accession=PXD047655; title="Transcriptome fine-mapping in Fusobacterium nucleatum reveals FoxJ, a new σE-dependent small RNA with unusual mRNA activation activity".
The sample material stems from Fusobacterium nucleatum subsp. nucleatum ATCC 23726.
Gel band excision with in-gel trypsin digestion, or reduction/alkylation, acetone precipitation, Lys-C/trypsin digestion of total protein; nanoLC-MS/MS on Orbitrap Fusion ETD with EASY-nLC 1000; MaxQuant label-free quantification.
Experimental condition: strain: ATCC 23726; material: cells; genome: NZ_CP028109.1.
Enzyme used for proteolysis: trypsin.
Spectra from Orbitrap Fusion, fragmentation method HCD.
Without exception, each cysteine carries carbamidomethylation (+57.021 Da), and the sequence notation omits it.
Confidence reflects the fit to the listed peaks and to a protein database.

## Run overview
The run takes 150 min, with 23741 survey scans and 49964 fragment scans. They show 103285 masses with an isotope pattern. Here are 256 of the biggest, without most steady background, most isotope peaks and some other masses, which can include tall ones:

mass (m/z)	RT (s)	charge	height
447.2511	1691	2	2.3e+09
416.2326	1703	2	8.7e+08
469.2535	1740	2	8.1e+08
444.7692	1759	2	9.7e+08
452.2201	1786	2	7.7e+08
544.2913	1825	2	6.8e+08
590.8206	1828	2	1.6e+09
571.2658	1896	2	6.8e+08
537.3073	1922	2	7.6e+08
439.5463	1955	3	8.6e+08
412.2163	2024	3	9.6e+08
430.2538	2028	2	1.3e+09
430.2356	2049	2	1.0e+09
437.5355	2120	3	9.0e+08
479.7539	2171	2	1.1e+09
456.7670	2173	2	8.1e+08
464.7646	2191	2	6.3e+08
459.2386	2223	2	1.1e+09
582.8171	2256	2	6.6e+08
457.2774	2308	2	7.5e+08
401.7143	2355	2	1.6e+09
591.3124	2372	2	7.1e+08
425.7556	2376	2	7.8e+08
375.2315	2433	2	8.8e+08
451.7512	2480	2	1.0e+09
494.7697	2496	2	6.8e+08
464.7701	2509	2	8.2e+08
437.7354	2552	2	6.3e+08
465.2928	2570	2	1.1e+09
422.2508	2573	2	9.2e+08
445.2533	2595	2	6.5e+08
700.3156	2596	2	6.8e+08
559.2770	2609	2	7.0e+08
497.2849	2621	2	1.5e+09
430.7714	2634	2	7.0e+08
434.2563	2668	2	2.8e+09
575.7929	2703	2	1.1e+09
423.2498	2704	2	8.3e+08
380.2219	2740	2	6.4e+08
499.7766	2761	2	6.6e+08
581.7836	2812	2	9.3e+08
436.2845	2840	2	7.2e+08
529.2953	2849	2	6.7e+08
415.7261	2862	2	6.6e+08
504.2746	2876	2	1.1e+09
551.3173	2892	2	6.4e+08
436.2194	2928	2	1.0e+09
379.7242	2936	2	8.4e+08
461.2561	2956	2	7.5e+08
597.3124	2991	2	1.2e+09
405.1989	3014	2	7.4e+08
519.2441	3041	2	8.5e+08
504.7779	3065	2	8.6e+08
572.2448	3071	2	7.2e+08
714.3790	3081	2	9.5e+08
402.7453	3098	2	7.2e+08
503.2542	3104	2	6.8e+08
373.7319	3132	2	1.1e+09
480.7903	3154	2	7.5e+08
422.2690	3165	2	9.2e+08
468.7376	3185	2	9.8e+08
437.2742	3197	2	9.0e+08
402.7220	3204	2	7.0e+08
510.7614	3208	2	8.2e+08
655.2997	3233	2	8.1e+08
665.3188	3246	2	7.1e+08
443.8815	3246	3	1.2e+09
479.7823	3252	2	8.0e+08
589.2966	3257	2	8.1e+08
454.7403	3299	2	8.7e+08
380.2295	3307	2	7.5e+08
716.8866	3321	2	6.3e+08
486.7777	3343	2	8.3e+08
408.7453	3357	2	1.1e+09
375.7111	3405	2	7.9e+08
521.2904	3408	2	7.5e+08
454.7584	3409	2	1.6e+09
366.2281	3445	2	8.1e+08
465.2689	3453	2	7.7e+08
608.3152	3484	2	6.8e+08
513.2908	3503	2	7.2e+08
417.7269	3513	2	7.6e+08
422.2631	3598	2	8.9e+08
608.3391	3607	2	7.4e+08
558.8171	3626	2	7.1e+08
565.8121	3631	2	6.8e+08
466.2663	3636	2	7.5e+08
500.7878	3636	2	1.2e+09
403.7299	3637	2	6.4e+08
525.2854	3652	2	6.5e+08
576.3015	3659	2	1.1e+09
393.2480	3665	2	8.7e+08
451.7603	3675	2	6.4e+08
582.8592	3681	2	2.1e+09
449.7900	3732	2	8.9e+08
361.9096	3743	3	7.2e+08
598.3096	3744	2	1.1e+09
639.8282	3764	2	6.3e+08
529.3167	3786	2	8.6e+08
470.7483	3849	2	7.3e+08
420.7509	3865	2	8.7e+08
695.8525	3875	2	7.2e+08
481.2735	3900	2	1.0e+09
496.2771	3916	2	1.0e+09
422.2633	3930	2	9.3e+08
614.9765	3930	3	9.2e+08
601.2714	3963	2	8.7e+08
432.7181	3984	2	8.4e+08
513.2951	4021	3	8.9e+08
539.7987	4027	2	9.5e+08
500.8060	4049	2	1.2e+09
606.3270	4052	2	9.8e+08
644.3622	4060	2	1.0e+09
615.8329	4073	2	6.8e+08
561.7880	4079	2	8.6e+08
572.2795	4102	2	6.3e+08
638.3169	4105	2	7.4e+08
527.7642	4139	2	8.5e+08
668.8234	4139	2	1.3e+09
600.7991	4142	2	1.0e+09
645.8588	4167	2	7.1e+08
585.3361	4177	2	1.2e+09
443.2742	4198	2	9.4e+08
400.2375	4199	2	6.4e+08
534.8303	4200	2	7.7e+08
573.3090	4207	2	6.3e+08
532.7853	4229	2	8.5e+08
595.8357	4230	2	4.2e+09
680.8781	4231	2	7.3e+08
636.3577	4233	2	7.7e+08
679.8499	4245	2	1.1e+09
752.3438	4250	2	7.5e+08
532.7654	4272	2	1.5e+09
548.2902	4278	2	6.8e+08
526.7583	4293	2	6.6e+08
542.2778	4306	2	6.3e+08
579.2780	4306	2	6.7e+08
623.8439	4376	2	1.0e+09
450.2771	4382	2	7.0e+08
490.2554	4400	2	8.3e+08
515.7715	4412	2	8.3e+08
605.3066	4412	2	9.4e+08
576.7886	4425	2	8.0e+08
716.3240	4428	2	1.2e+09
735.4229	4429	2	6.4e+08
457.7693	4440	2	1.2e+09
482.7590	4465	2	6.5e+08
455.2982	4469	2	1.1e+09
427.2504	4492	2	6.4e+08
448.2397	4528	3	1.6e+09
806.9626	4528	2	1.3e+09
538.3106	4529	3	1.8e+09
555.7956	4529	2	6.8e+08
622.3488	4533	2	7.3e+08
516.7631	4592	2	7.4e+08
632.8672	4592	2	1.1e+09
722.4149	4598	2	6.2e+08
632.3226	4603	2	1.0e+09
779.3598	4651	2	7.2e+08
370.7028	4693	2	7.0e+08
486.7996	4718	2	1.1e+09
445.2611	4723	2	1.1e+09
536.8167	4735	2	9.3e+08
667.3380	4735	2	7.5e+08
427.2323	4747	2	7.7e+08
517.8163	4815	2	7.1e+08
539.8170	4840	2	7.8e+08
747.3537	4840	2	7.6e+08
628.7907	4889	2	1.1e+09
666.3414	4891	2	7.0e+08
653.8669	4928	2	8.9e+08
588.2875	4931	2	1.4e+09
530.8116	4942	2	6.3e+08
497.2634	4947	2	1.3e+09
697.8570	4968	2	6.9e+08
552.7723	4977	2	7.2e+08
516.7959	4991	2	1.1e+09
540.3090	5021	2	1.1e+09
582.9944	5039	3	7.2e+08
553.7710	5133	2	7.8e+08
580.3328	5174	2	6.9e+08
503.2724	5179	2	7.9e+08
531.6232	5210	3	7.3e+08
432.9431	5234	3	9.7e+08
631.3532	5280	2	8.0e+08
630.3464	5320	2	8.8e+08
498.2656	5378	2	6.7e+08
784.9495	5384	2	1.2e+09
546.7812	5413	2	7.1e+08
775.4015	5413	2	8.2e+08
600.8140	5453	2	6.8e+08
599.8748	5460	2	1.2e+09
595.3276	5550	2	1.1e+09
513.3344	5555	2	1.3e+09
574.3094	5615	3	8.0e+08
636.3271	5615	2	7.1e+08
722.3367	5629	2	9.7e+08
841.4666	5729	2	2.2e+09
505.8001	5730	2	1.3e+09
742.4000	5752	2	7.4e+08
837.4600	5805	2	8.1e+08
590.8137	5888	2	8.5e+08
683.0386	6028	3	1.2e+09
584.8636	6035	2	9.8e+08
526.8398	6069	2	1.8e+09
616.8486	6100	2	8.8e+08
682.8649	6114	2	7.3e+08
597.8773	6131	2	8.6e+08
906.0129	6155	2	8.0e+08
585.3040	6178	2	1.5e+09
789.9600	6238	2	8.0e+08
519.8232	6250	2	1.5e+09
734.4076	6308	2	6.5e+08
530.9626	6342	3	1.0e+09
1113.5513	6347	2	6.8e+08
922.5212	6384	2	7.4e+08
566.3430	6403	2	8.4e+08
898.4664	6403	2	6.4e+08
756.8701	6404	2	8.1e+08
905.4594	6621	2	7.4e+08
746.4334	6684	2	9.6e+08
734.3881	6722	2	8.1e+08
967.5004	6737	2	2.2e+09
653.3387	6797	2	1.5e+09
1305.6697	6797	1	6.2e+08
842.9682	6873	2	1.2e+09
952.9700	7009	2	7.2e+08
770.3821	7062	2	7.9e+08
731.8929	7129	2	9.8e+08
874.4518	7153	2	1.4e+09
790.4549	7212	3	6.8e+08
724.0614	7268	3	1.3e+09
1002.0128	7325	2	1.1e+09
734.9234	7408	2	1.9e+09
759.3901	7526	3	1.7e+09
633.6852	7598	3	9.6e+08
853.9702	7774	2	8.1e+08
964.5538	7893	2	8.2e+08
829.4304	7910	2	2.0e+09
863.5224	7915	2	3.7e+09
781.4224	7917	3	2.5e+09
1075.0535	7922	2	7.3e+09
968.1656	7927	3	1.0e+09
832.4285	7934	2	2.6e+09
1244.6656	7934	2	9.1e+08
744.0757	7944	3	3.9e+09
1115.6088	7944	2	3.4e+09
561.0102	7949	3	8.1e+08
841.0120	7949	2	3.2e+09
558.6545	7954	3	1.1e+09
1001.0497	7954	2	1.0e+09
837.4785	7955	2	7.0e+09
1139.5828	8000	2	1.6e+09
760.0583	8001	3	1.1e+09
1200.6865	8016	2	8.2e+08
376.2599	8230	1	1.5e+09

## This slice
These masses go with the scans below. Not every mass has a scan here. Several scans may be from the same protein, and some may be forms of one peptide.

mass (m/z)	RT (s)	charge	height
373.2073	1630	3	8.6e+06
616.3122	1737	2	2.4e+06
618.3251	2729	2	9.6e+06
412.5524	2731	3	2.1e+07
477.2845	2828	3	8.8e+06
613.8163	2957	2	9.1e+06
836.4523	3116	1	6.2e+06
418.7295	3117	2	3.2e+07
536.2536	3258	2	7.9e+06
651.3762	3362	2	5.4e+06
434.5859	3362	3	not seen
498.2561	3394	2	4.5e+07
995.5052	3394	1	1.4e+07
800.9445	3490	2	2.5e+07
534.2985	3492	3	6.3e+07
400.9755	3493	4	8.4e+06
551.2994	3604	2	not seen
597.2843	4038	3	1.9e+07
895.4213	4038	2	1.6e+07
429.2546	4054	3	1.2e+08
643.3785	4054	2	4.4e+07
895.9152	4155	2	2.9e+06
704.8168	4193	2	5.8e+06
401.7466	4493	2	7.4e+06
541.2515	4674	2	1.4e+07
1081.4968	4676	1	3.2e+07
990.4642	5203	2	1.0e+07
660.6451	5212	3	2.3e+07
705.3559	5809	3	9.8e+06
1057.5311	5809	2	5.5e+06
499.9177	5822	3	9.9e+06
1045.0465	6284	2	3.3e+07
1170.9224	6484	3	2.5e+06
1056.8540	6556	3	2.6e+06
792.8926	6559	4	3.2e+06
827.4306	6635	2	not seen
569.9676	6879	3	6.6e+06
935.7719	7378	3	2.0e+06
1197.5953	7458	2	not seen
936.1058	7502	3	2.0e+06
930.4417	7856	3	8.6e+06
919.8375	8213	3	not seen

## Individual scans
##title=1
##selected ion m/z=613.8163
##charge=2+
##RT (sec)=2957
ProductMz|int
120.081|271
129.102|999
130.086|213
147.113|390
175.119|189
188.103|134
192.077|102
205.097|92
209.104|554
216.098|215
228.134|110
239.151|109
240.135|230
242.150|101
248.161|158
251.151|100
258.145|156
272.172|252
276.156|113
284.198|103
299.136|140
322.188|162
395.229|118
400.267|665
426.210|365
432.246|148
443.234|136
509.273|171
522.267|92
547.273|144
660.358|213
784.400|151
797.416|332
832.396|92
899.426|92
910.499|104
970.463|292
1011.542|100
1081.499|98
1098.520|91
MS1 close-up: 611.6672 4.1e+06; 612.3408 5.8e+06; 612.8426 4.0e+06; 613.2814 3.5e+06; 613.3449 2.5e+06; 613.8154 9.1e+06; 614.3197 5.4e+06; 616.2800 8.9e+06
Candidate: KQADFQNFTK
Estimated confidence: 0.90
Other candidates: -
Identified fragments:
y1: 147.113
y2: 248.161
y3: 395.229
y4: 509.273
y6: 784.400
y7: 899.426
y8: 970.463
y9: 1098.520
b7: 832.396
y1-H2O: 129.102
y1-NH3: 130.086
y9-NH3: 1081.499
b2-H2O: 239.151
b2-NH3: 240.135
imm F: 120.081

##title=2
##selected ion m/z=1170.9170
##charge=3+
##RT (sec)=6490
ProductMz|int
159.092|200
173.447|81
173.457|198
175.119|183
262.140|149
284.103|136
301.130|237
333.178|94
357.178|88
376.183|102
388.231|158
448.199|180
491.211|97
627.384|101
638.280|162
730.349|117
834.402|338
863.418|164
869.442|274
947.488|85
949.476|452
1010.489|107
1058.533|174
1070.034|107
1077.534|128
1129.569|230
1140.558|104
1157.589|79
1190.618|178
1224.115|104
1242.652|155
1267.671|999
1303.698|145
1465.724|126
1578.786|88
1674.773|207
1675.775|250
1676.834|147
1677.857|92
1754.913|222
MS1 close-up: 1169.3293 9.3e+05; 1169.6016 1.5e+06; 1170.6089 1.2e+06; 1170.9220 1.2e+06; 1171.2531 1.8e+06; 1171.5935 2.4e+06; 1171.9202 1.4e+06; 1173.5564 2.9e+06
Candidate: VDKGEMATQALSIMEDRPHQINVLPVFDNDK
Estimated confidence: 0.60
Other candidates: -
Identified fragments:
y2: 262.140
y3: 376.183
y4: 491.211
y5: 638.280
y7: 834.402
y8: 947.488

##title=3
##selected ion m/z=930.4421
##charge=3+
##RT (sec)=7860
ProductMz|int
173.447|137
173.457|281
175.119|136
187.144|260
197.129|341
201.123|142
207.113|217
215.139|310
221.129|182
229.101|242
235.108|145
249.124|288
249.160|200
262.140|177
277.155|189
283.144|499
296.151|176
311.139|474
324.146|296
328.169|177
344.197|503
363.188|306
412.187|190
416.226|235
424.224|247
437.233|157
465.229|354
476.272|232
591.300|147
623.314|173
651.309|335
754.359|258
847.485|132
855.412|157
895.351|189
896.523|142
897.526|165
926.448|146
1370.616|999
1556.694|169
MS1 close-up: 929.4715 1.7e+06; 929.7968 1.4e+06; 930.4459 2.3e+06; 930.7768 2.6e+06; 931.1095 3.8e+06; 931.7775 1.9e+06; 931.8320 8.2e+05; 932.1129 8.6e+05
Candidate: LTFYLMPMVHWPESMATYDITDK
Estimated confidence: 0.90
Other candidates: -
Identified fragments:
y2: 262.140
y3: 363.188
y4: 476.272
y5: 591.300
y5 2+: 296.151
y6: 754.359
y7: 855.412
y8: 926.448
y12: 1370.616
y13: 1556.694
b2: 215.139
b2-H2O: 197.129
b3-H2O: 344.197
a2: 187.144
int TF-CO: 221.129
int MP: 229.101
int TF: 249.124
int YL-CO: 249.160
int YL: 277.155
int FY-CO: 283.144
int FY: 311.139
int HW: 324.146
int PMV: 328.169
int TFY: 412.187
int FYL: 424.224
int PMVH: 465.229
int PMVHW: 651.309

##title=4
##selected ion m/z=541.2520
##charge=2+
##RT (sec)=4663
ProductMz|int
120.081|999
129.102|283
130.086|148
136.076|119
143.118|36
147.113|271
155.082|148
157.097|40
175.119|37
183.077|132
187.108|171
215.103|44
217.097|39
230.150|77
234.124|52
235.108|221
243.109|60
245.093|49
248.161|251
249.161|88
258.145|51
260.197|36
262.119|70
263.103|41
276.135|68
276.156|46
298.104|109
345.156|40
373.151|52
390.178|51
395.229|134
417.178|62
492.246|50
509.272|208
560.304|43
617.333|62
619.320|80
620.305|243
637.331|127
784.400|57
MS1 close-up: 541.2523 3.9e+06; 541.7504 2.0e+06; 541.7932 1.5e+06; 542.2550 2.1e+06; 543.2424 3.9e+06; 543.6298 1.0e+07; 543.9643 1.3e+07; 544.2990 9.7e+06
Against scan 1, this peptide measures about 145.13 Da lighter. Recurring here: scan 1's y1, y2, y3, y4 and y6.
Candidate: [-17.0265]-QADFQNFTK
Estimated confidence: 0.99
Other candidates: -
Identified fragments:
y1: 147.113
y2: 248.161
y3: 395.229
y4: 509.272
y5: 637.331
y6: 784.400
b2: 183.077
b3: 298.104
y1-H2O: 129.102
y1-NH3: 130.086
y2-H2O: 230.150
y4-NH3: 492.246
y5-H2O: 619.320
y5-NH3: 620.305
a2: 155.082
int NF-CO: 234.124
int DF-CO: 235.108
int QN: 243.109
int NF: 262.119
int DF: 263.103
int FQ: 276.135
int FQN: 390.178
imm F: 120.081

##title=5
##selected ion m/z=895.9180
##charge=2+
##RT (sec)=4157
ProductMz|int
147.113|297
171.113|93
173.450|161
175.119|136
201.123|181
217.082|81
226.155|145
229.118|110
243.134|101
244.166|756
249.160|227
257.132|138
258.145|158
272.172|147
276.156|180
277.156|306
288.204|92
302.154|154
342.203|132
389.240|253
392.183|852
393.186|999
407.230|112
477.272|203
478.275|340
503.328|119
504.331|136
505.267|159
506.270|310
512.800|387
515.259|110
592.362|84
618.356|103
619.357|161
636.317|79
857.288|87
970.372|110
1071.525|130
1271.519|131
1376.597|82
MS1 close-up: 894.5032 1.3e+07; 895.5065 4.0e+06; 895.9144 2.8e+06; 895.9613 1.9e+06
Candidate: GLMLGSCAHN[+0.9840]NDIYPK
Estimated confidence: 0.20
Other candidates: GLMLGSCAHNN[+0.9840]DIYPK 0.20
Same sequence; the site is what is uncertain.
Identified fragments for the first candidate:
y1: 147.113
y2: 244.166
y3: 407.230
y12: 1376.597
b2: 171.113
b3: 302.154
b12: 1271.519
y2-H2O: 226.155

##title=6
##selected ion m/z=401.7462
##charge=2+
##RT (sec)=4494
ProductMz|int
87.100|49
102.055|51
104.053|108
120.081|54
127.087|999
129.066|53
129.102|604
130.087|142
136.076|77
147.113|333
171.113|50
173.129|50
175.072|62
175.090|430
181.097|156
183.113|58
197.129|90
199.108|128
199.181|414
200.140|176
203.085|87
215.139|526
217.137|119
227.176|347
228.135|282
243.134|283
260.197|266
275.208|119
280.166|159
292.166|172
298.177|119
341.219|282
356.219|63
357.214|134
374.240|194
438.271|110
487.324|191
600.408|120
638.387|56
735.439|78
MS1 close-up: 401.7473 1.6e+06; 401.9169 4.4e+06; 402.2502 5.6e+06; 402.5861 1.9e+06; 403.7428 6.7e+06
Candidate: AMILNLK
Estimated confidence: 0.95
Other candidates: -
Identified fragments:
y1: 147.113
y2: 260.197
y3: 374.240
y4: 487.324
y5: 600.408
b2: 203.085
y1-H2O: 129.102
y1-NH3: 130.087
y3-NH3: 357.214
a2: 175.090
int ILN: 341.219
imm M: 104.053

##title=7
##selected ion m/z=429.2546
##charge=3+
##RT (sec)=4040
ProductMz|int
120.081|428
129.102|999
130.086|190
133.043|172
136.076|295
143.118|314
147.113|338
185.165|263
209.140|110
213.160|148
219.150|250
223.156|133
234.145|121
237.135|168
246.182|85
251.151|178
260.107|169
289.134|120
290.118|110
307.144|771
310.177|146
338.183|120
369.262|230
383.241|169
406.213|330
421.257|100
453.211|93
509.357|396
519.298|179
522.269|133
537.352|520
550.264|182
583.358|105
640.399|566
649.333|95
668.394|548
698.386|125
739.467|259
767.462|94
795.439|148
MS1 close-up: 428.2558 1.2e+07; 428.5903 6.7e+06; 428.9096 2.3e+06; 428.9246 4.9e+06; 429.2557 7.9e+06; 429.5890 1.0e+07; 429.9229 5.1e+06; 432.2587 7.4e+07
Candidate: VIRPAMVIVCK
Estimated confidence: 0.99
Other candidates: -
Identified fragments:
y1: 147.113
y2: 307.144
y3: 406.213
y4: 519.298
b2: 213.160
b3: 369.262
b5: 537.352
b6: 668.394
b7: 767.462
y1-H2O: 129.102
y1-NH3: 130.086
y2-H2O: 289.134
y2-NH3: 290.118
a2: 185.165
a5: 509.357
a6: 640.399
a7: 739.467
imm C(cam): 133.043
Probably mixed in: IKFVPDSLHVK, charge 3, m/z 428.26; its peaks: y2 246.182, y3 383.241, y5 583.358, y6 698.386, y7 795.439

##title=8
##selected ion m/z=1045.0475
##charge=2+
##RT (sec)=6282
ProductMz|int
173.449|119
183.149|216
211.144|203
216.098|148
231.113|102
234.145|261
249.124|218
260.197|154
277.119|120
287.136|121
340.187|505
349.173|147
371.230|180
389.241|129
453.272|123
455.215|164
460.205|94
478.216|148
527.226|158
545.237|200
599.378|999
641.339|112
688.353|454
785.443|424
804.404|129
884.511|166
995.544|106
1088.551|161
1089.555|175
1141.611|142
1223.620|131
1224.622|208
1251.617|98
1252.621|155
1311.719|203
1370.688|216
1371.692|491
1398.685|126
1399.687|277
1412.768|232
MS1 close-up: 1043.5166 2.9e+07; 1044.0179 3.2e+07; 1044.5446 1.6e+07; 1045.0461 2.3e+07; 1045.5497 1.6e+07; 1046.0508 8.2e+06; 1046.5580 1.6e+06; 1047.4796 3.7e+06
Candidate: EFANTLTGLEQVGEPIEIK picked at isotope +1
Estimated confidence: 0.90
Other candidates: -
Identified fragments:
y2: 260.197
y3: 389.241
y5: 599.378
y7: 785.443
y8: 884.511
y10: 1141.611
y12: 1311.719
y13: 1412.768
b2: 277.119
y3-H2O: 371.230
y9-NH3: 995.544
b5-H2O: 545.237
a2: 249.124
int ANT: 287.136
int EPI: 340.187
int PIEI: 453.272
Probably mixed in: RDGGAIAYLGNYFPLEDSK, charge 2, m/z 1043.52; its peaks: y2 234.145, y3 349.173, y4 478.216, b7 641.339, y6 688.353, b8 804.404, b11 1088.551, b12 1251.617, b13 1398.685

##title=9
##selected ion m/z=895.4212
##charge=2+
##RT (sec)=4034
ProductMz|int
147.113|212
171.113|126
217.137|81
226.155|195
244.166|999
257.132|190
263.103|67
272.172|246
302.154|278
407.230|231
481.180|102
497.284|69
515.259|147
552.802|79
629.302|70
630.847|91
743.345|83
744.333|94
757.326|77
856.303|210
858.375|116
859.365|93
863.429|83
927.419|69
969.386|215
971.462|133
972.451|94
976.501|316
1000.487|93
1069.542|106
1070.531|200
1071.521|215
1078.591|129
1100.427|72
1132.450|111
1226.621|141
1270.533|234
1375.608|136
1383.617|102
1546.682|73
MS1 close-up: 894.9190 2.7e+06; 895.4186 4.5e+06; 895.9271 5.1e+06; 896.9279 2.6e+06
Candidate: GLMLGSCAHNNDIYPK
Estimated confidence: 0.99
Other candidates: -
Identified fragments:
y1: 147.113
y2: 244.166
y3: 407.230
y7: 863.429
y8: 1000.487
y9: 1071.521
y12: 1375.608
b2: 171.113
b3: 302.154
b9: 927.419
b12: 1270.533
b13: 1383.617
b14: 1546.682
y2-H2O: 226.155
int HNND: 481.180

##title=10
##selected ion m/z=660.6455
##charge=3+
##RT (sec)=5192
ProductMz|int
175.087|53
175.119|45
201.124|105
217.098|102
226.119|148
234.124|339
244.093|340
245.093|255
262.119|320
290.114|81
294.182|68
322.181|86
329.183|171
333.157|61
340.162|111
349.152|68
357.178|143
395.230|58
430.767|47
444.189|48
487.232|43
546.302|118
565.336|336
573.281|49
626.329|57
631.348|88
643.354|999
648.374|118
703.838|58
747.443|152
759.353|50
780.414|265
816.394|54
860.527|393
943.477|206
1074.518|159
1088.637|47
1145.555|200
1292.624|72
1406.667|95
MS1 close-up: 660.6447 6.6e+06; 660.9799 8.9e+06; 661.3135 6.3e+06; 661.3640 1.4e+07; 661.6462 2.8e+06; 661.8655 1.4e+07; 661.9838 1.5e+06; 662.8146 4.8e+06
Candidate: NFSPQNFAMYHPGGSLGR
Estimated confidence: 0.99
Other candidates: -
Identified fragments:
y1: 175.119
y6: 546.302
y7: 643.354
y7 2+: 322.181
y8: 780.414
y9: 943.477
y10: 1074.518
y11: 1145.555
y11 2+: 573.281
y12: 1292.624
y13: 1406.667
y13 2+: 703.838
y15 2+: 816.394
b2: 262.119
b3: 349.152
y7-NH3: 626.329
y14-NH3 2+: 759.353
b2-NH3: 245.093
a2: 234.124
int SL: 201.124
int PQ: 226.119
int NFA: 333.157
int PQN: 340.162
int PQNF: 487.232

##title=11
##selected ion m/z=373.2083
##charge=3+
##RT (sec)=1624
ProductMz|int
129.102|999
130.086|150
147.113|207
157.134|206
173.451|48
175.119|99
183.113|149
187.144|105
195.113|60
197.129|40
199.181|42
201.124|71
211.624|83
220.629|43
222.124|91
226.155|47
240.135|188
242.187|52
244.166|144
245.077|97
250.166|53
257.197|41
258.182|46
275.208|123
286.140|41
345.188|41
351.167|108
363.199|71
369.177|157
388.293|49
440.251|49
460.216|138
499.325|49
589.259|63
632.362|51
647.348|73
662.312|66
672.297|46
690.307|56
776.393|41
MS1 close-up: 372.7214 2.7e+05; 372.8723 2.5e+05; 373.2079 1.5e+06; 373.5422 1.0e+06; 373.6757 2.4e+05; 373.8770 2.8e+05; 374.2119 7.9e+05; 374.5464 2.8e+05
Candidate: EKEVDELKK
Estimated confidence: 0.99
Other candidates: -
Identified fragments:
y1: 147.113
y2: 275.208
y3: 388.293
y5: 632.362
y1-H2O: 129.102
y1-NH3: 130.086
y2-H2O: 257.197
y2-NH3: 258.182
y4-H2O: 499.325
y4-H2O 2+: 250.166
b2-H2O: 240.135
b3-H2O: 369.177

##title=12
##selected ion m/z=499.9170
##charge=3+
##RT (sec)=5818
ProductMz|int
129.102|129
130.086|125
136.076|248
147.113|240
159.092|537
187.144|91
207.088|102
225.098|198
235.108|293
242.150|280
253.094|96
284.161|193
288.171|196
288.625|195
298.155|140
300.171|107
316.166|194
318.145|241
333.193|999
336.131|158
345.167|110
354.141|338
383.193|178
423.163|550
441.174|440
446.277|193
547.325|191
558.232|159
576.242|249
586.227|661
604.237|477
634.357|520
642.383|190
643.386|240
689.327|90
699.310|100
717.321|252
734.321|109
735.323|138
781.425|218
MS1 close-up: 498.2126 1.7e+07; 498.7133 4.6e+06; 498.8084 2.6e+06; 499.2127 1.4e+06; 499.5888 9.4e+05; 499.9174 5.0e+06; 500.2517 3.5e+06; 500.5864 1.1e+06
Candidate: TDHSYIFSTIWK
Estimated confidence: 0.99
Other candidates: -
Identified fragments:
y1: 147.113
y2: 333.193
y3: 446.277
y4: 547.325
y5: 634.357
y6: 781.425
b3: 354.141
b4: 441.174
b5: 604.237
b6: 717.321
y1-H2O: 129.102
y1-NH3: 130.086
y2-NH3: 316.166
b3-H2O: 336.131
b4-H2O: 423.163
b5-H2O: 586.227
b6-H2O: 699.310
a5: 576.242
a6: 689.327
int HS-H2O: 207.088
int HS: 225.098
int FS: 235.108
int DH: 253.094
int IW: 300.171
imm Y: 136.076
imm W: 159.092

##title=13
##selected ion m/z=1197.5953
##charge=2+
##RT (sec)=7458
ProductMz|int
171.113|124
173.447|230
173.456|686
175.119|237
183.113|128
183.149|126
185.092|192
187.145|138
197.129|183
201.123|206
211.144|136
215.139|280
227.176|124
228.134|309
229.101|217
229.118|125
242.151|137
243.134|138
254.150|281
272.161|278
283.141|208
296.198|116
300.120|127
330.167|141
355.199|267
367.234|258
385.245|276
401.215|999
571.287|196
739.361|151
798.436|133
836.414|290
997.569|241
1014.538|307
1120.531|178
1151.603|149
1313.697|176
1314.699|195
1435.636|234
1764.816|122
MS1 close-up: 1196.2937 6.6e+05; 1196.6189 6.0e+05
Candidate: GLTIFVNTLAEDEGFAISDPER
Estimated confidence: 0.90
Other candidates: -
Identified fragments:
y1: 175.119
y3: 401.215
y10: 1120.531
y13: 1435.636
b2: 171.113
b3: 272.161
b4: 385.245
b3-H2O: 254.150
b4-H2O: 367.234
int SDP: 300.120

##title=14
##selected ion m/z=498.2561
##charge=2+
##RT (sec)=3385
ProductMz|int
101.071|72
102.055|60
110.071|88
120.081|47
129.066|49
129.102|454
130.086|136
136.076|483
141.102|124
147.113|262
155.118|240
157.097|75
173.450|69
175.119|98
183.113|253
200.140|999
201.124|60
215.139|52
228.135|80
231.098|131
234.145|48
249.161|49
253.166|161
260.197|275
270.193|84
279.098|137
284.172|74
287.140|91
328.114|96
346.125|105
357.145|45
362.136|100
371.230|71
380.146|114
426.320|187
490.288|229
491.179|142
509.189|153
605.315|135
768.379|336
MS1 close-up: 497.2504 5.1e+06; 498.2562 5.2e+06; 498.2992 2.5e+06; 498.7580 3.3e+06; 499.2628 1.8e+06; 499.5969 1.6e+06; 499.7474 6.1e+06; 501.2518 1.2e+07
Candidate: NIYDTEIK
Estimated confidence: 0.99
Other candidates: -
Identified fragments:
y1: 147.113
y2: 260.197
y4: 490.288
y5: 605.315
y6: 768.379
b2: 228.135
y1-H2O: 129.102
y1-NH3: 130.086
y3-H2O: 371.230
a2: 200.140
int TE: 231.098
int YD: 279.098
int DTE-H2O: 328.114
int DTE: 346.125
int YDT-H2O: 362.136
int YDT: 380.146
int YDTE: 509.189
imm E: 102.055
imm Y: 136.076

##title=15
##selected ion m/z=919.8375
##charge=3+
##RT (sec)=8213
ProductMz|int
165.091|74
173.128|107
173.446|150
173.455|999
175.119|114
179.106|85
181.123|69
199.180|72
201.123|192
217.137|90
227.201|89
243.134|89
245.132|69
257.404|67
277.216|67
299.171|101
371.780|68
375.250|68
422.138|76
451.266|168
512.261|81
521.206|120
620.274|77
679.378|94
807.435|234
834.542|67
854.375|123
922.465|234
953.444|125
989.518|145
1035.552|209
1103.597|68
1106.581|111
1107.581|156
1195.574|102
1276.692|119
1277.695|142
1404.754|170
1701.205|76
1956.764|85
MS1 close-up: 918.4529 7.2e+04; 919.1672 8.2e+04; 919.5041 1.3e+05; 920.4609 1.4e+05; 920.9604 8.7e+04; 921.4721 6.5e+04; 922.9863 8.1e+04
Candidate: not identified

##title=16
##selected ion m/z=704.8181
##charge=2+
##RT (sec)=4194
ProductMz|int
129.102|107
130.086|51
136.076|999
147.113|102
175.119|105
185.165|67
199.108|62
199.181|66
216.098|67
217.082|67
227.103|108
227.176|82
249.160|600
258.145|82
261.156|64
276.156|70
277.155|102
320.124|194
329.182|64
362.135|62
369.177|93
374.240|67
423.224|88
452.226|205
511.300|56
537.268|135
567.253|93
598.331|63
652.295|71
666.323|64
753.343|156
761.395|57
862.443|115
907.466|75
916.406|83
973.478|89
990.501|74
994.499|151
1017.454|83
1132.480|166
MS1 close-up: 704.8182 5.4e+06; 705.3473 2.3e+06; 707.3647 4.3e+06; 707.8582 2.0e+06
Candidate: YLDTYTDNFEK
Estimated confidence: 0.99
Other candidates: -
Identified fragments:
y1: 147.113
y2: 276.156
y3: 423.224
y4: 537.268
y5: 652.295
y6: 753.343
y7: 916.406
y8: 1017.454
y9: 1132.480
b2: 277.155
y1-H2O: 129.102
y1-NH3: 130.086
y2-H2O: 258.145
a2: 249.160
int DT: 217.082
imm Y: 136.076
Probably mixed in: DGFVQTYSHLGGK, charge 2, m/z 704.85; its peaks: y3 261.156, b3 320.124, y4 374.240, y5 511.300, y6 598.331, y7 761.395, y8 862.443, y9 990.501

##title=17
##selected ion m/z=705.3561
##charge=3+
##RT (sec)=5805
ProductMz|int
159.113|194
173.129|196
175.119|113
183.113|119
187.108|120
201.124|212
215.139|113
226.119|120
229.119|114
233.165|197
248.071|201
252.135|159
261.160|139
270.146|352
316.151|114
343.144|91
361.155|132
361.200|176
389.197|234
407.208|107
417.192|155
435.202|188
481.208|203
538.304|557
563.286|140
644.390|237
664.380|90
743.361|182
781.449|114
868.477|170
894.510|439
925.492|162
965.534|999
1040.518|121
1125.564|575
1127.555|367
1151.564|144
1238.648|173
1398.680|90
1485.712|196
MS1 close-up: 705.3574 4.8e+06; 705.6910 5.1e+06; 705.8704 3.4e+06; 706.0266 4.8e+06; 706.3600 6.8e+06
Candidate: LSSVEISCICPSHGLIWR
Estimated confidence: 0.99
Other candidates: -
Identified fragments:
y1: 175.119
y2: 361.200
y5: 644.390
y6: 781.449
y7: 868.477
y8: 965.534
y9: 1125.564
y9 2+: 563.286
y10: 1238.648
y11: 1398.680
y12: 1485.712
y12 2+: 743.361
b2: 201.124
b2-H2O: 183.113
b3-H2O: 270.146
a2: 173.129
int SV-CO: 159.113
int SV: 187.108
int VE: 229.119
int SC: 248.071
int SVE: 316.151
int ISC-H2O: 343.144
int ISC: 361.155

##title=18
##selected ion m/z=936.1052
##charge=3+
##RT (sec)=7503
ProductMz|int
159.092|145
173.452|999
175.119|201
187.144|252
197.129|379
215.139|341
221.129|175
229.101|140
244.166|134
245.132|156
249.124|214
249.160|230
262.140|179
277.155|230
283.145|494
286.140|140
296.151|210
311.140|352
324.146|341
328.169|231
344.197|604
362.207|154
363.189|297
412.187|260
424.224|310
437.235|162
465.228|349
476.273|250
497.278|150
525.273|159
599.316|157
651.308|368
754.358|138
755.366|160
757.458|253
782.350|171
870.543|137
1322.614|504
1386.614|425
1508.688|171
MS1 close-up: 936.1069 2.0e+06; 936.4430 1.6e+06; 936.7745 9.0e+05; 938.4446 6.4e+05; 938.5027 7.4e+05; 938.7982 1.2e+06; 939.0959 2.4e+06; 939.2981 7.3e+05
Candidate: LTFYLMPMVHWPESM[+15.9949]ATYDITDK picked at isotope +1
Estimated confidence: 0.90
Other candidates: -
Identified fragments:
y2: 262.140
y3: 363.189
y4: 476.273
y5 2+: 296.151
y6: 754.358
y12: 1386.614
b2: 215.139
b3: 362.207
b4: 525.273
y12-CH4SO: 1322.614
y13-CH4SO: 1508.688
b2-H2O: 197.129
b3-H2O: 344.197
a2: 187.144
a4: 497.278
int PMV: 328.169
int TFY: 412.187
int FYL: 424.224
int PMVH: 465.228
int PMVHW: 651.308
imm W: 159.092
y6 13C: 755.366

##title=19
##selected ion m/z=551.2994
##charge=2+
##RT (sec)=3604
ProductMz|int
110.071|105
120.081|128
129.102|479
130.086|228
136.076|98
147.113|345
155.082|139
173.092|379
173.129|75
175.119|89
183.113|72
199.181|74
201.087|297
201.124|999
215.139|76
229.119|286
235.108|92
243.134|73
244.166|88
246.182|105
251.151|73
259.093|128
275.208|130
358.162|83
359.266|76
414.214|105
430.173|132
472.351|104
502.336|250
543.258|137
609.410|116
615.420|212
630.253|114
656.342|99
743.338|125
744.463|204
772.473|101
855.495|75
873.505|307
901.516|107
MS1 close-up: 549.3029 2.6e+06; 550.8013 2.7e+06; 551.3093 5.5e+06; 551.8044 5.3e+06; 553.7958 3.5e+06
Candidate: AEEYHLLVK
Estimated confidence: 0.99
Other candidates: -
Identified fragments:
y1: 147.113
y2: 246.182
y3: 359.266
y4: 472.351
y5: 609.410
y6: 772.473
y7: 901.516
b2: 201.087
b5: 630.253
b6: 743.338
y1-H2O: 129.102
y1-NH3: 130.086
a2: 173.092
int YHL: 414.214
int EYH: 430.173
int EYHL: 543.258
imm H: 110.071
imm Y: 136.076
Probably mixed in: DLEEIGGLKK, charge 2, m/z 551.31; its peaks: b2 229.119, y2 275.208, b3 358.162, y5 502.336, y6 615.420, y7 744.463, y8 873.505

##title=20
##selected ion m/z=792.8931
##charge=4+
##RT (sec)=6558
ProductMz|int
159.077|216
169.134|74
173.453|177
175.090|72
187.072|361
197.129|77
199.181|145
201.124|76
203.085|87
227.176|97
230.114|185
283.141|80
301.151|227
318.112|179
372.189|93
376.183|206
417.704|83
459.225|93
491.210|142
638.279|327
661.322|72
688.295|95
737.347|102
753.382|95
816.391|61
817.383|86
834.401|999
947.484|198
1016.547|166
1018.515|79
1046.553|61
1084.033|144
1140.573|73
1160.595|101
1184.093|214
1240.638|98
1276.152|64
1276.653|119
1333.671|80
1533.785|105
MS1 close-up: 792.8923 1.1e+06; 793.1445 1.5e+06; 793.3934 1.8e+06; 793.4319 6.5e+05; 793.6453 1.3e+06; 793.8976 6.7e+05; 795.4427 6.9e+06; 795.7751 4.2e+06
Candidate: GEMATQALSIMEDRPHQINVLPVFDNDK
Estimated confidence: 0.99
Other candidates: -
Identified fragments:
y3: 376.183
y4: 491.210
y5: 638.279
y6: 737.347
y7: 834.401
y7 2+: 417.704
y8: 947.484
y9: 1046.553
y10: 1160.595
y17 2+: 1018.515
y18 2+: 1084.033
y19 2+: 1140.573
y20 2+: 1184.093
y21 2+: 1240.638
y22 2+: 1276.152
b2: 187.072
b3: 318.112
y7-H2O: 816.391
a2: 159.077
int PV-CO: 169.134
int MA-CO: 175.090
int PV: 197.129
int LS: 201.124
int MA: 203.085
int TQ: 230.114
int ATQ-H2O: 283.141
int ATQ: 301.151
int ATQA: 372.189
int PVFD: 459.225
int PVFDND: 688.295
y22 2+ 13C: 1276.653

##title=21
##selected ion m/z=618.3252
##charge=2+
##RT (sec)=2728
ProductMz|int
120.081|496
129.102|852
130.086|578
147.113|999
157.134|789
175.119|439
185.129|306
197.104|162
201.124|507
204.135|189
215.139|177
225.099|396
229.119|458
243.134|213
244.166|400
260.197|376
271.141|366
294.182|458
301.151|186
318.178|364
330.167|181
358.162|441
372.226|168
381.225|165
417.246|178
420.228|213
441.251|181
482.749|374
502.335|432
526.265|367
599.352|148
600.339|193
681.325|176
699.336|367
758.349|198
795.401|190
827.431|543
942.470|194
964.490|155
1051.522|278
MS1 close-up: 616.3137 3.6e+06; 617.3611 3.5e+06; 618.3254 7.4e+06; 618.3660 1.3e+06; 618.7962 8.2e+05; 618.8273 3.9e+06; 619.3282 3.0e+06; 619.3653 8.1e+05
Candidate: ALSHKEEFFK
Estimated confidence: 0.99
Other candidates: -
Identified fragments:
y1: 147.113
y2: 294.182
y3: 441.251
y5: 699.336
y6: 827.431
y7: 964.490
y7 2+: 482.749
y8: 1051.522
y8 2+: 526.265
b2: 185.129
b7: 795.401
b8: 942.470
y1-H2O: 129.102
y1-NH3: 130.086
y5-H2O: 681.325
a2: 157.134
a3: 244.166
int SH-CO: 197.104
int LS: 201.124
int SH: 225.099
imm F: 120.081

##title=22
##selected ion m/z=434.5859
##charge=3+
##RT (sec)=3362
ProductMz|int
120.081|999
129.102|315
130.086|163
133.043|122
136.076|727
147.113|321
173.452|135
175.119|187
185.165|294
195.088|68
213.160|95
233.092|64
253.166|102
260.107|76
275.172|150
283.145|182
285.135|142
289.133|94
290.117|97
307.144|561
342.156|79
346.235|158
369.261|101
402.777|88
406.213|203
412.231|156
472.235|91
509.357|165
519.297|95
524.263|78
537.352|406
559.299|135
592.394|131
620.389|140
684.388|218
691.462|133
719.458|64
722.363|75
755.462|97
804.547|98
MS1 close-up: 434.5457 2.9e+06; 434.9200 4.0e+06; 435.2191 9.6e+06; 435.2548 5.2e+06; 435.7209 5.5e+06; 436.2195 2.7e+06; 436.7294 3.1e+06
Compared with scan 7, the neutral mass is about 15.99 Da heavier. The peaks in common include that scan's b2, b3, b5, y1, y2, y3 and y4. Moved by the same mass: that scan's b6 to 684.388.
Candidate: VIRPAM[+15.9949]VIVCK
Estimated confidence: 0.99
Other candidates: -
Identified fragments:
y1: 147.113
y2: 307.144
y3: 406.213
y4: 519.297
b2: 213.160
b3: 369.261
b5: 537.352
b6: 684.388
y1-H2O: 129.102
y1-NH3: 130.086
y2-H2O: 289.133
y2-NH3: 290.117
b6-CH4SO: 620.389
b7-CH4SO: 719.458
a2: 185.165
a5: 509.357
int RPAM[+15.9949]: 472.235
imm C(cam): 133.043

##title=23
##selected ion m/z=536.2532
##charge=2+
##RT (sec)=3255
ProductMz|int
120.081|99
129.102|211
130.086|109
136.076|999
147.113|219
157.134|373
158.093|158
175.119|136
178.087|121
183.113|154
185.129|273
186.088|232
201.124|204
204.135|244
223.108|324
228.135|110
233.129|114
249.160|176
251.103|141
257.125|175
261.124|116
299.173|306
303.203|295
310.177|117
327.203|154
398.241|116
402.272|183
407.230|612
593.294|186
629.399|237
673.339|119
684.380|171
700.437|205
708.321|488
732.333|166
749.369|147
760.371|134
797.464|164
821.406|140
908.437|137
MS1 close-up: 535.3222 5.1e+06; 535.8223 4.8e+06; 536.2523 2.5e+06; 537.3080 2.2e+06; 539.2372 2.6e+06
Candidate: YSIN[+0.9840]GEPYK
Estimated confidence: 0.99
Other candidates: -
Identified fragments:
y1: 147.113
y2: 310.177
y3: 407.230
y5: 593.294
y6: 708.321
y7: 821.406
y8: 908.437
b2: 251.103
y1-H2O: 129.102
y1-NH3: 130.086
a2: 223.108
imm Y: 136.076

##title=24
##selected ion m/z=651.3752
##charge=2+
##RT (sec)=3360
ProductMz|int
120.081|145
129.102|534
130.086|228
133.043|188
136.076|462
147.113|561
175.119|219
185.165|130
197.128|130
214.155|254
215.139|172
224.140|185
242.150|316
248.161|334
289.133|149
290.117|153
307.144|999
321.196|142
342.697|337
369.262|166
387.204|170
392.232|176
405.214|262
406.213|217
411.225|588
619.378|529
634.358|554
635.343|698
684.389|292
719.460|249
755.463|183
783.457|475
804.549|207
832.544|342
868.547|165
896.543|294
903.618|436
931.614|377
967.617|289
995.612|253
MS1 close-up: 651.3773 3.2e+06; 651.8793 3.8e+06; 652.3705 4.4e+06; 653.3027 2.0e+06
The same neutral mass as scan 22, in a different charge state and at about the same time. Recurring here: that scan's b3, b6, y1, y2 and y3.
Candidate: VIRPAM[+15.9949]VIVCK
Estimated confidence: 0.99
Other candidates: -
Identified fragments:
y1: 147.113
y2: 307.144
y3: 406.213
b3: 369.262
b6: 684.389
b6 2+: 342.697
b7: 783.457
b7 2+: 392.232
b8: 896.543
b9: 995.612
y1-H2O: 129.102
y1-NH3: 130.086
y2-H2O: 289.133
y2-NH3: 290.117
b7-CH4SO: 719.460
b8-CH4SO: 832.544
b9-CH4SO: 931.614
a2: 185.165
a7: 755.463
a8: 868.547
a9: 967.617
precursor-CH4SO 2+: 619.378
imm C(cam): 133.043

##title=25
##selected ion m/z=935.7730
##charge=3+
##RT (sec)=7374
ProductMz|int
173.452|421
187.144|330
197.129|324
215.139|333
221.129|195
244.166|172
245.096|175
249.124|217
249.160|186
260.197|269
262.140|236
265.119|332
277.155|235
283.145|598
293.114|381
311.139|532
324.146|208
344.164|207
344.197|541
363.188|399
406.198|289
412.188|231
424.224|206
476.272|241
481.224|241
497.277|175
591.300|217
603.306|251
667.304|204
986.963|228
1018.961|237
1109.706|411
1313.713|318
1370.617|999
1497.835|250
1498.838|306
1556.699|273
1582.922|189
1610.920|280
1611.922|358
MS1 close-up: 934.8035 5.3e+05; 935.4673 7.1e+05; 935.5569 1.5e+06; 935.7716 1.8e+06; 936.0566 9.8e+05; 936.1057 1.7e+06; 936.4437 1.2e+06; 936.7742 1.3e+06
Against scan 3, the neutral mass is about 15.99 Da heavier. Recurring here: scan 3's b2, y2, y3, y4, y5, y12 and y13.
Candidate: LTFYLMPM[+15.9949]VHWPESMATYDITDK
Estimated confidence: 0.85
Other candidates: -
Identified fragments:
y2: 262.140
y3: 363.188
y4: 476.272
y5: 591.300
y12: 1370.617
y13: 1556.699
y17 2+: 1018.961
b2: 215.139
y17-CH4SO 2+: 986.963
b2-H2O: 197.129
b3-H2O: 344.197
a2: 187.144
int PM[+15.9949]V: 344.164
int TFY: 412.188
int FYL: 424.224
int PM[+15.9949]VH: 481.224
int PM[+15.9949]VHW: 667.304
Probably mixed in: EYLLELPLRADIALIK, charge 2, m/z 935.56; its peaks: y2 260.197, b2 293.114, b3 406.198, y10 1109.706, b11 1313.713, b13 1497.835, b14 1610.920

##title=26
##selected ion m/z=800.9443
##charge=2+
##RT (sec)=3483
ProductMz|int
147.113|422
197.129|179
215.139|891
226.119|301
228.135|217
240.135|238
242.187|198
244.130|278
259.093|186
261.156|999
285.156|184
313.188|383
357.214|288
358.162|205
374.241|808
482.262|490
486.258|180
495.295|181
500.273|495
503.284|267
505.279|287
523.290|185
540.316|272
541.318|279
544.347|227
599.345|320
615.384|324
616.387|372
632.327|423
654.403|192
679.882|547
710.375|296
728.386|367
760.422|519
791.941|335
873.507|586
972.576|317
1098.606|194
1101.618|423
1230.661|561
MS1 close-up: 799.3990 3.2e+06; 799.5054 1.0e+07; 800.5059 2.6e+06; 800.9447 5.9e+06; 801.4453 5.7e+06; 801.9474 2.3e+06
Candidate: EIKEEVLKEEINK
Estimated confidence: 0.99
Other candidates: -
Identified fragments:
y1: 147.113
y2: 261.156
y3: 374.241
y4: 503.284
y5: 632.327
y6: 760.422
y7: 873.507
y8: 972.576
y9: 1101.618
y10: 1230.661
y11 2+: 679.882
b4: 500.273
b6: 728.386
b9: 1098.606
y2-NH3: 244.130
y3-NH3: 357.214
y4-NH3: 486.258
b4-H2O: 482.262
b6-H2O: 710.375
a2: 215.139
precursor-H2O 2+: 791.941
int IN: 228.135
int IK: 242.187
int EE: 259.093
int EEV: 358.162

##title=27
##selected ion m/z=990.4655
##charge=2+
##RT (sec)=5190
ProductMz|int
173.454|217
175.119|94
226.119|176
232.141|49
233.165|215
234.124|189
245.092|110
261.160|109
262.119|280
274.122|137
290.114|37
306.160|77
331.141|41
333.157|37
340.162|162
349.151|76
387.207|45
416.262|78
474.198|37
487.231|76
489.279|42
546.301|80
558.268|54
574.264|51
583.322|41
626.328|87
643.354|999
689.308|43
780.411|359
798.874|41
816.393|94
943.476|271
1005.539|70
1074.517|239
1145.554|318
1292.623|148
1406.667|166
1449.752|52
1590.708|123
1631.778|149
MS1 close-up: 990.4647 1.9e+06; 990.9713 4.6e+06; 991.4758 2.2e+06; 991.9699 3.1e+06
The same neutral mass as scan 10, at another charge and at about the same time. Shared peaks include that scan's y7, y8, y9, y10, y11, y12, y13 and y15 2+.
Candidate: NFSPQNFAMYHPGGSLGR
Estimated confidence: 0.99
Other candidates: -
Identified fragments:
y1: 175.119
y2: 232.141
y5: 489.279
y6: 546.301
y7: 643.354
y8: 780.411
y9: 943.476
y10: 1074.517
y11: 1145.554
y12: 1292.623
y13: 1406.667
y15: 1631.778
y15 2+: 816.393
b2: 262.119
b3: 349.151
b5: 574.264
y7-NH3: 626.328
b2-NH3: 245.092
b3-H2O: 331.141
a2: 234.124
int PQ: 226.119
int NFA: 333.157
int PQN: 340.162
int PQNF: 487.231
int PQNFA: 558.268
int PQNFAM: 689.308

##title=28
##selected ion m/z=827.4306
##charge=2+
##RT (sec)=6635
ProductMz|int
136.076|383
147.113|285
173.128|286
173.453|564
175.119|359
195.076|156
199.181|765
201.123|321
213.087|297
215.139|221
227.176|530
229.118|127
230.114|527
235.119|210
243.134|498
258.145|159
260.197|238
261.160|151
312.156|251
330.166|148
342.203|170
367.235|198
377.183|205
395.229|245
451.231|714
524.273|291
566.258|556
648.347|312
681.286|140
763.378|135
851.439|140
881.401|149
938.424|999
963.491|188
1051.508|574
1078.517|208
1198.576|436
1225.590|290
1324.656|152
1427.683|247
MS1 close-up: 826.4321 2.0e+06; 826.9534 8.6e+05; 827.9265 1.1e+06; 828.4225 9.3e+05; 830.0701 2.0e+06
Candidate: IITQFLGSLDN[+0.9840]FER
Estimated confidence: 0.99
Other candidates: -
Identified fragments:
y1: 175.119
y3: 451.231
y4: 566.258
y5: 681.286
y7: 881.401
y8: 938.424
y9: 1051.508
y10: 1198.576
y12: 1427.683
b2: 227.176
a2: 199.181
int SL-CO: 173.128
int SL: 201.123
int IT: 215.139
int LD: 229.118
int TQ: 230.114
int LGS: 258.145
int FL: 261.160
int TQF: 377.183

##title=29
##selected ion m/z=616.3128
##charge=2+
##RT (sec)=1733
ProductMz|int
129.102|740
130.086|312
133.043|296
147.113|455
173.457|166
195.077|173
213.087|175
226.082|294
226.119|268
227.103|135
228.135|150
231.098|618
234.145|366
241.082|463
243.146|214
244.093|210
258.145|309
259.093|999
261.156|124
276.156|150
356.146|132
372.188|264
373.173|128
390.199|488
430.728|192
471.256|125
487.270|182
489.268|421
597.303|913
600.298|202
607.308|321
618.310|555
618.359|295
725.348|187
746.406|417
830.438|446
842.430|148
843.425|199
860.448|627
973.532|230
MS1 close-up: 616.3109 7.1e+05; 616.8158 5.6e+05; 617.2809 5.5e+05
Candidate: EEINKEVNEK
Estimated confidence: 0.99
Other candidates: -
Identified fragments:
y1: 147.113
y2: 276.156
y3: 390.199
y4: 489.268
y5: 618.310
y6: 746.406
y7: 860.448
y7 2+: 430.728
y8: 973.532
y8 2+: 487.270
b2: 259.093
b7: 842.430
y1-H2O: 129.102
y1-NH3: 130.086
y2-H2O: 258.145
y3-H2O: 372.188
y3-NH3: 373.173
y4-H2O: 471.256
y5-H2O: 600.298
y7-NH3: 843.425
b2-H2O: 241.082
b6-H2O: 725.348
a2: 231.098
precursor-H2O 2+: 607.308
int NE-H2O: 226.082
int IN: 228.135
int NK: 243.146
int NE: 244.093

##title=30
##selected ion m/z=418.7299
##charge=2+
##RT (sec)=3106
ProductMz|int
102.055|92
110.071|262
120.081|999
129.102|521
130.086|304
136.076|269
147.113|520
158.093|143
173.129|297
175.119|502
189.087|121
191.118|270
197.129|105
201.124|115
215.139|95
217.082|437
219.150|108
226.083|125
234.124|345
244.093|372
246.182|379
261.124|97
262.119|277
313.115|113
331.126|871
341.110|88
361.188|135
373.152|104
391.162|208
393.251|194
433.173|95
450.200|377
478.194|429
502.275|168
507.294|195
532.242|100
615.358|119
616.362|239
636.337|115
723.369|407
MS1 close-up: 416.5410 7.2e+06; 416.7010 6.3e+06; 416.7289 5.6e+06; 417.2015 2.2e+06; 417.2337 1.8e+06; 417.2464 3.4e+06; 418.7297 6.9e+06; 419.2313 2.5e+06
Candidate: LSENFVK
Estimated confidence: 0.99
Other candidates: -
Identified fragments:
y1: 147.113
y2: 246.182
y3: 393.251
y4: 507.294
y5: 636.337
y6: 723.369
b2: 201.124
y1-H2O: 129.102
y1-NH3: 130.086
a2: 173.129
int SEN-H2O: 313.115
int SEN: 331.126
int NFV: 361.188
int ENF-H2O: 373.152
int ENF: 391.162
int SENF: 478.194
imm E: 102.055
imm F: 120.081

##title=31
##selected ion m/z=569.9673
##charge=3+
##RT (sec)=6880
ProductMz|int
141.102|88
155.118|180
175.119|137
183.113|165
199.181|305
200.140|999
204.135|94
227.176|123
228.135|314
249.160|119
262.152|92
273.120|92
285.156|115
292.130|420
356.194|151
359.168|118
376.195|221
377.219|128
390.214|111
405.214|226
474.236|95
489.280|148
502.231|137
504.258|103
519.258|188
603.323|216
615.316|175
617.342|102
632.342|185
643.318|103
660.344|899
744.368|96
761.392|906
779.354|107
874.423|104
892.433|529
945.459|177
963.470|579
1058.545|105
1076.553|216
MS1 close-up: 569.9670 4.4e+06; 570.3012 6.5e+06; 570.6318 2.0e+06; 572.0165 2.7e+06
Candidate: NIGAYIIAMTGNINSR
Estimated confidence: 0.99
Other candidates: -
Identified fragments:
y1: 175.119
y2: 262.152
y3: 376.195
y4: 489.280
y5: 603.323
y6: 660.344
y7: 761.392
y8: 892.433
y9: 963.470
y10: 1076.553
b2: 228.135
b3: 285.156
b4: 356.194
b5: 519.258
b6: 632.342
y3-NH3: 359.168
y6-NH3: 643.318
y7-NH3: 744.368
y8-H2O: 874.423
y9-H2O: 945.459
y10-H2O: 1058.545
b5-NH3: 502.231
b6-NH3: 615.316
a2: 200.140
int II-CO: 199.181
int II: 227.176
int TGN: 273.120
int GAY: 292.130
int IGAY: 405.214

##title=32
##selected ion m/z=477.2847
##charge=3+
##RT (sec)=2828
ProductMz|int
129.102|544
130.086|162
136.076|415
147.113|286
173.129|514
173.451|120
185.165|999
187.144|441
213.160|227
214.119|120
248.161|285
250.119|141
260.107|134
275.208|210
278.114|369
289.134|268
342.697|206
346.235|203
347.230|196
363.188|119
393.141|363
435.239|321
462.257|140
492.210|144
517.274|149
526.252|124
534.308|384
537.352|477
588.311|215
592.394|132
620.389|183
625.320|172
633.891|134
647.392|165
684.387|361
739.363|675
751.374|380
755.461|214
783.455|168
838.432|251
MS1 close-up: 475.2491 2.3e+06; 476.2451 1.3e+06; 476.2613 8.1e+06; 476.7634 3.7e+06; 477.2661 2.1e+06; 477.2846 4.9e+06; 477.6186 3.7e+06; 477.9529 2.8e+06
Relative to scan 22, the neutral mass is about 128.10 Da heavier. The peaks in common include that scan's b2, b5, b6 and y1. Moved by the same mass: scan 22's y2 to 435.239 (y3 here), y3 to 534.308 (y4 here), y4 to 647.392 (y5 here).
Candidate: VIRPAM[+15.9949]VIVCKK
Estimated confidence: 0.99
Other candidates: -
Identified fragments:
y1: 147.113
y2: 275.208
y3: 435.239
y4: 534.308
y5: 647.392
b2: 213.160
b5: 537.352
b6: 684.387
b6 2+: 342.697
b7: 783.455
y1-H2O: 129.102
y1-NH3: 130.086
b6-CH4SO: 620.389
a2: 185.165
a7: 755.461

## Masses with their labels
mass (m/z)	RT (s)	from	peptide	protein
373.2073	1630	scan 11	EKEVDELKK	grpE
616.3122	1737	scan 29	EEINKEVNEK	grpE
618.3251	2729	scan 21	ALSHKEEFFK	kdsD
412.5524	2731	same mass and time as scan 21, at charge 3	ALSHKEEFFK	kdsD
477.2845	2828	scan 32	VIRPAM[+15.9949]VIVCKK	grpE
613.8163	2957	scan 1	KQADFQNFTK	grpE
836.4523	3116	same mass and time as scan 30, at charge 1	LSENFVK	kdsD
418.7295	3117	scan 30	LSENFVK	kdsD
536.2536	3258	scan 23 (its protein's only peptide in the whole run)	YSIN[+0.9840]GEPYK	Uncharacterized protein (A0AAX3ME85) (rests on one peptide)
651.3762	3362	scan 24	VIRPAM[+15.9949]VIVCK	grpE
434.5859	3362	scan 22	VIRPAM[+15.9949]VIVCK	grpE
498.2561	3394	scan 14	NIYDTEIK	kdsD
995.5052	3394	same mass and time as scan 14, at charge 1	NIYDTEIK	kdsD
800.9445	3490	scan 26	EIKEEVLKEEINK	grpE
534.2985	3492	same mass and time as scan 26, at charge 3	EIKEEVLKEEINK	grpE
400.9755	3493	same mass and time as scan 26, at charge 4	EIKEEVLKEEINK	grpE
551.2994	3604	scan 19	AEEYHLLVK	Uncharacterized protein (D5RAV8)
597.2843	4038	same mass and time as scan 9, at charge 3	GLMLGSCAHNNDIYPK	fprA
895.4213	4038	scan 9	GLMLGSCAHNNDIYPK	fprA
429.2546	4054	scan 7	VIRPAMVIVCK	grpE
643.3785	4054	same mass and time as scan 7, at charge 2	VIRPAMVIVCK	grpE
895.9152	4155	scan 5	GLMLGSCAHN[+0.9840]NDIYPK (only a guess)	fprA, if the peptide is right
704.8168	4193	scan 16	YLDTYTDNFEK	Uncharacterized protein (D5RAV8)
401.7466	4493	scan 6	AMILNLK	TPM domain-containing protein (D5RBS1)
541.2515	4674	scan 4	[-17.0265]-QADFQNFTK	grpE
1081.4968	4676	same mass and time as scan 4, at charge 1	[-17.0265]-QADFQNFTK	grpE
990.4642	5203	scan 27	NFSPQNFAMYHPGGSLGR	kdsD
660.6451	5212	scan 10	NFSPQNFAMYHPGGSLGR	kdsD
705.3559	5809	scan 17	LSSVEISCICPSHGLIWR	fprA
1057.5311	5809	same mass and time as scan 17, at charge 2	LSSVEISCICPSHGLIWR	fprA
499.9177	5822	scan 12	TDHSYIFSTIWK	fprA
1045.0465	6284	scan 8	EFANTLTGLEQVGEPIEIK picked at isotope +1	fprA
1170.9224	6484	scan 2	VDKGEMATQALSIMEDRPHQINVLPVFDNDK (uncertain)	kdsD, if the peptide is right
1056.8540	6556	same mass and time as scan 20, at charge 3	GEMATQALSIMEDRPHQINVLPVFDNDK	kdsD
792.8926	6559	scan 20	GEMATQALSIMEDRPHQINVLPVFDNDK	kdsD
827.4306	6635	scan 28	IITQFLGSLDN[+0.9840]FER	grpE
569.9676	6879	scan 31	NIGAYIIAMTGNINSR	kdsD
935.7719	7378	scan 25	LTFYLMPM[+15.9949]VHWPESMATYDITDK	fprA
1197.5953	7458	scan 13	GLTIFVNTLAEDEGFAISDPER	TPM domain-containing protein (D5RBS1)
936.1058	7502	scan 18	LTFYLMPMVHWPESM[+15.9949]ATYDITDK picked at isotope +1	fprA
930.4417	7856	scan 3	LTFYLMPMVHWPESMATYDITDK	fprA
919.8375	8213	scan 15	unlabelled	-

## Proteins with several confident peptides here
- Scans 1, 4, 7, 11, 22, 24, 26, 28, 29 and 32: 8 peptides of Protein GrpE (grpE, Q8RH07). These scans cover residues 5-22, 71-80, 83-91, 97-110 and 188-199 of its 199 residues.
- Scans 3, 8, 9, 12, 17, 18 and 25: 5 peptides of Metallo-beta-lactamase domain protein (fprA, D5RFV7). These scans cover residues 139-161, 215-232, 293-304, 307-322 and 358-376 of its 403 residues. Scan 5 may belong here too.
- Scans 6 and 13: 2 peptides of TPM domain-containing protein (HMPREF0397_0656, D5RBS1). These scans cover residues 48-76 of its 187 residues.
- Scans 10, 14, 20, 21, 27, 30 and 31: 6 peptides of Sugar isomerase, KpsF/GutQ family (kdsD, D5REE4). These scans cover residues 12-19, 28-34, 115-130, 177-194, 256-265 and 282-309 of its 323 residues. Scan 2 may belong here too.
- Scans 16 and 19: 2 peptides of Uncharacterized protein (HMPREF0397_0343, D5RAV8). These scans cover residues 106-116 and 569-577 of its 597 residues.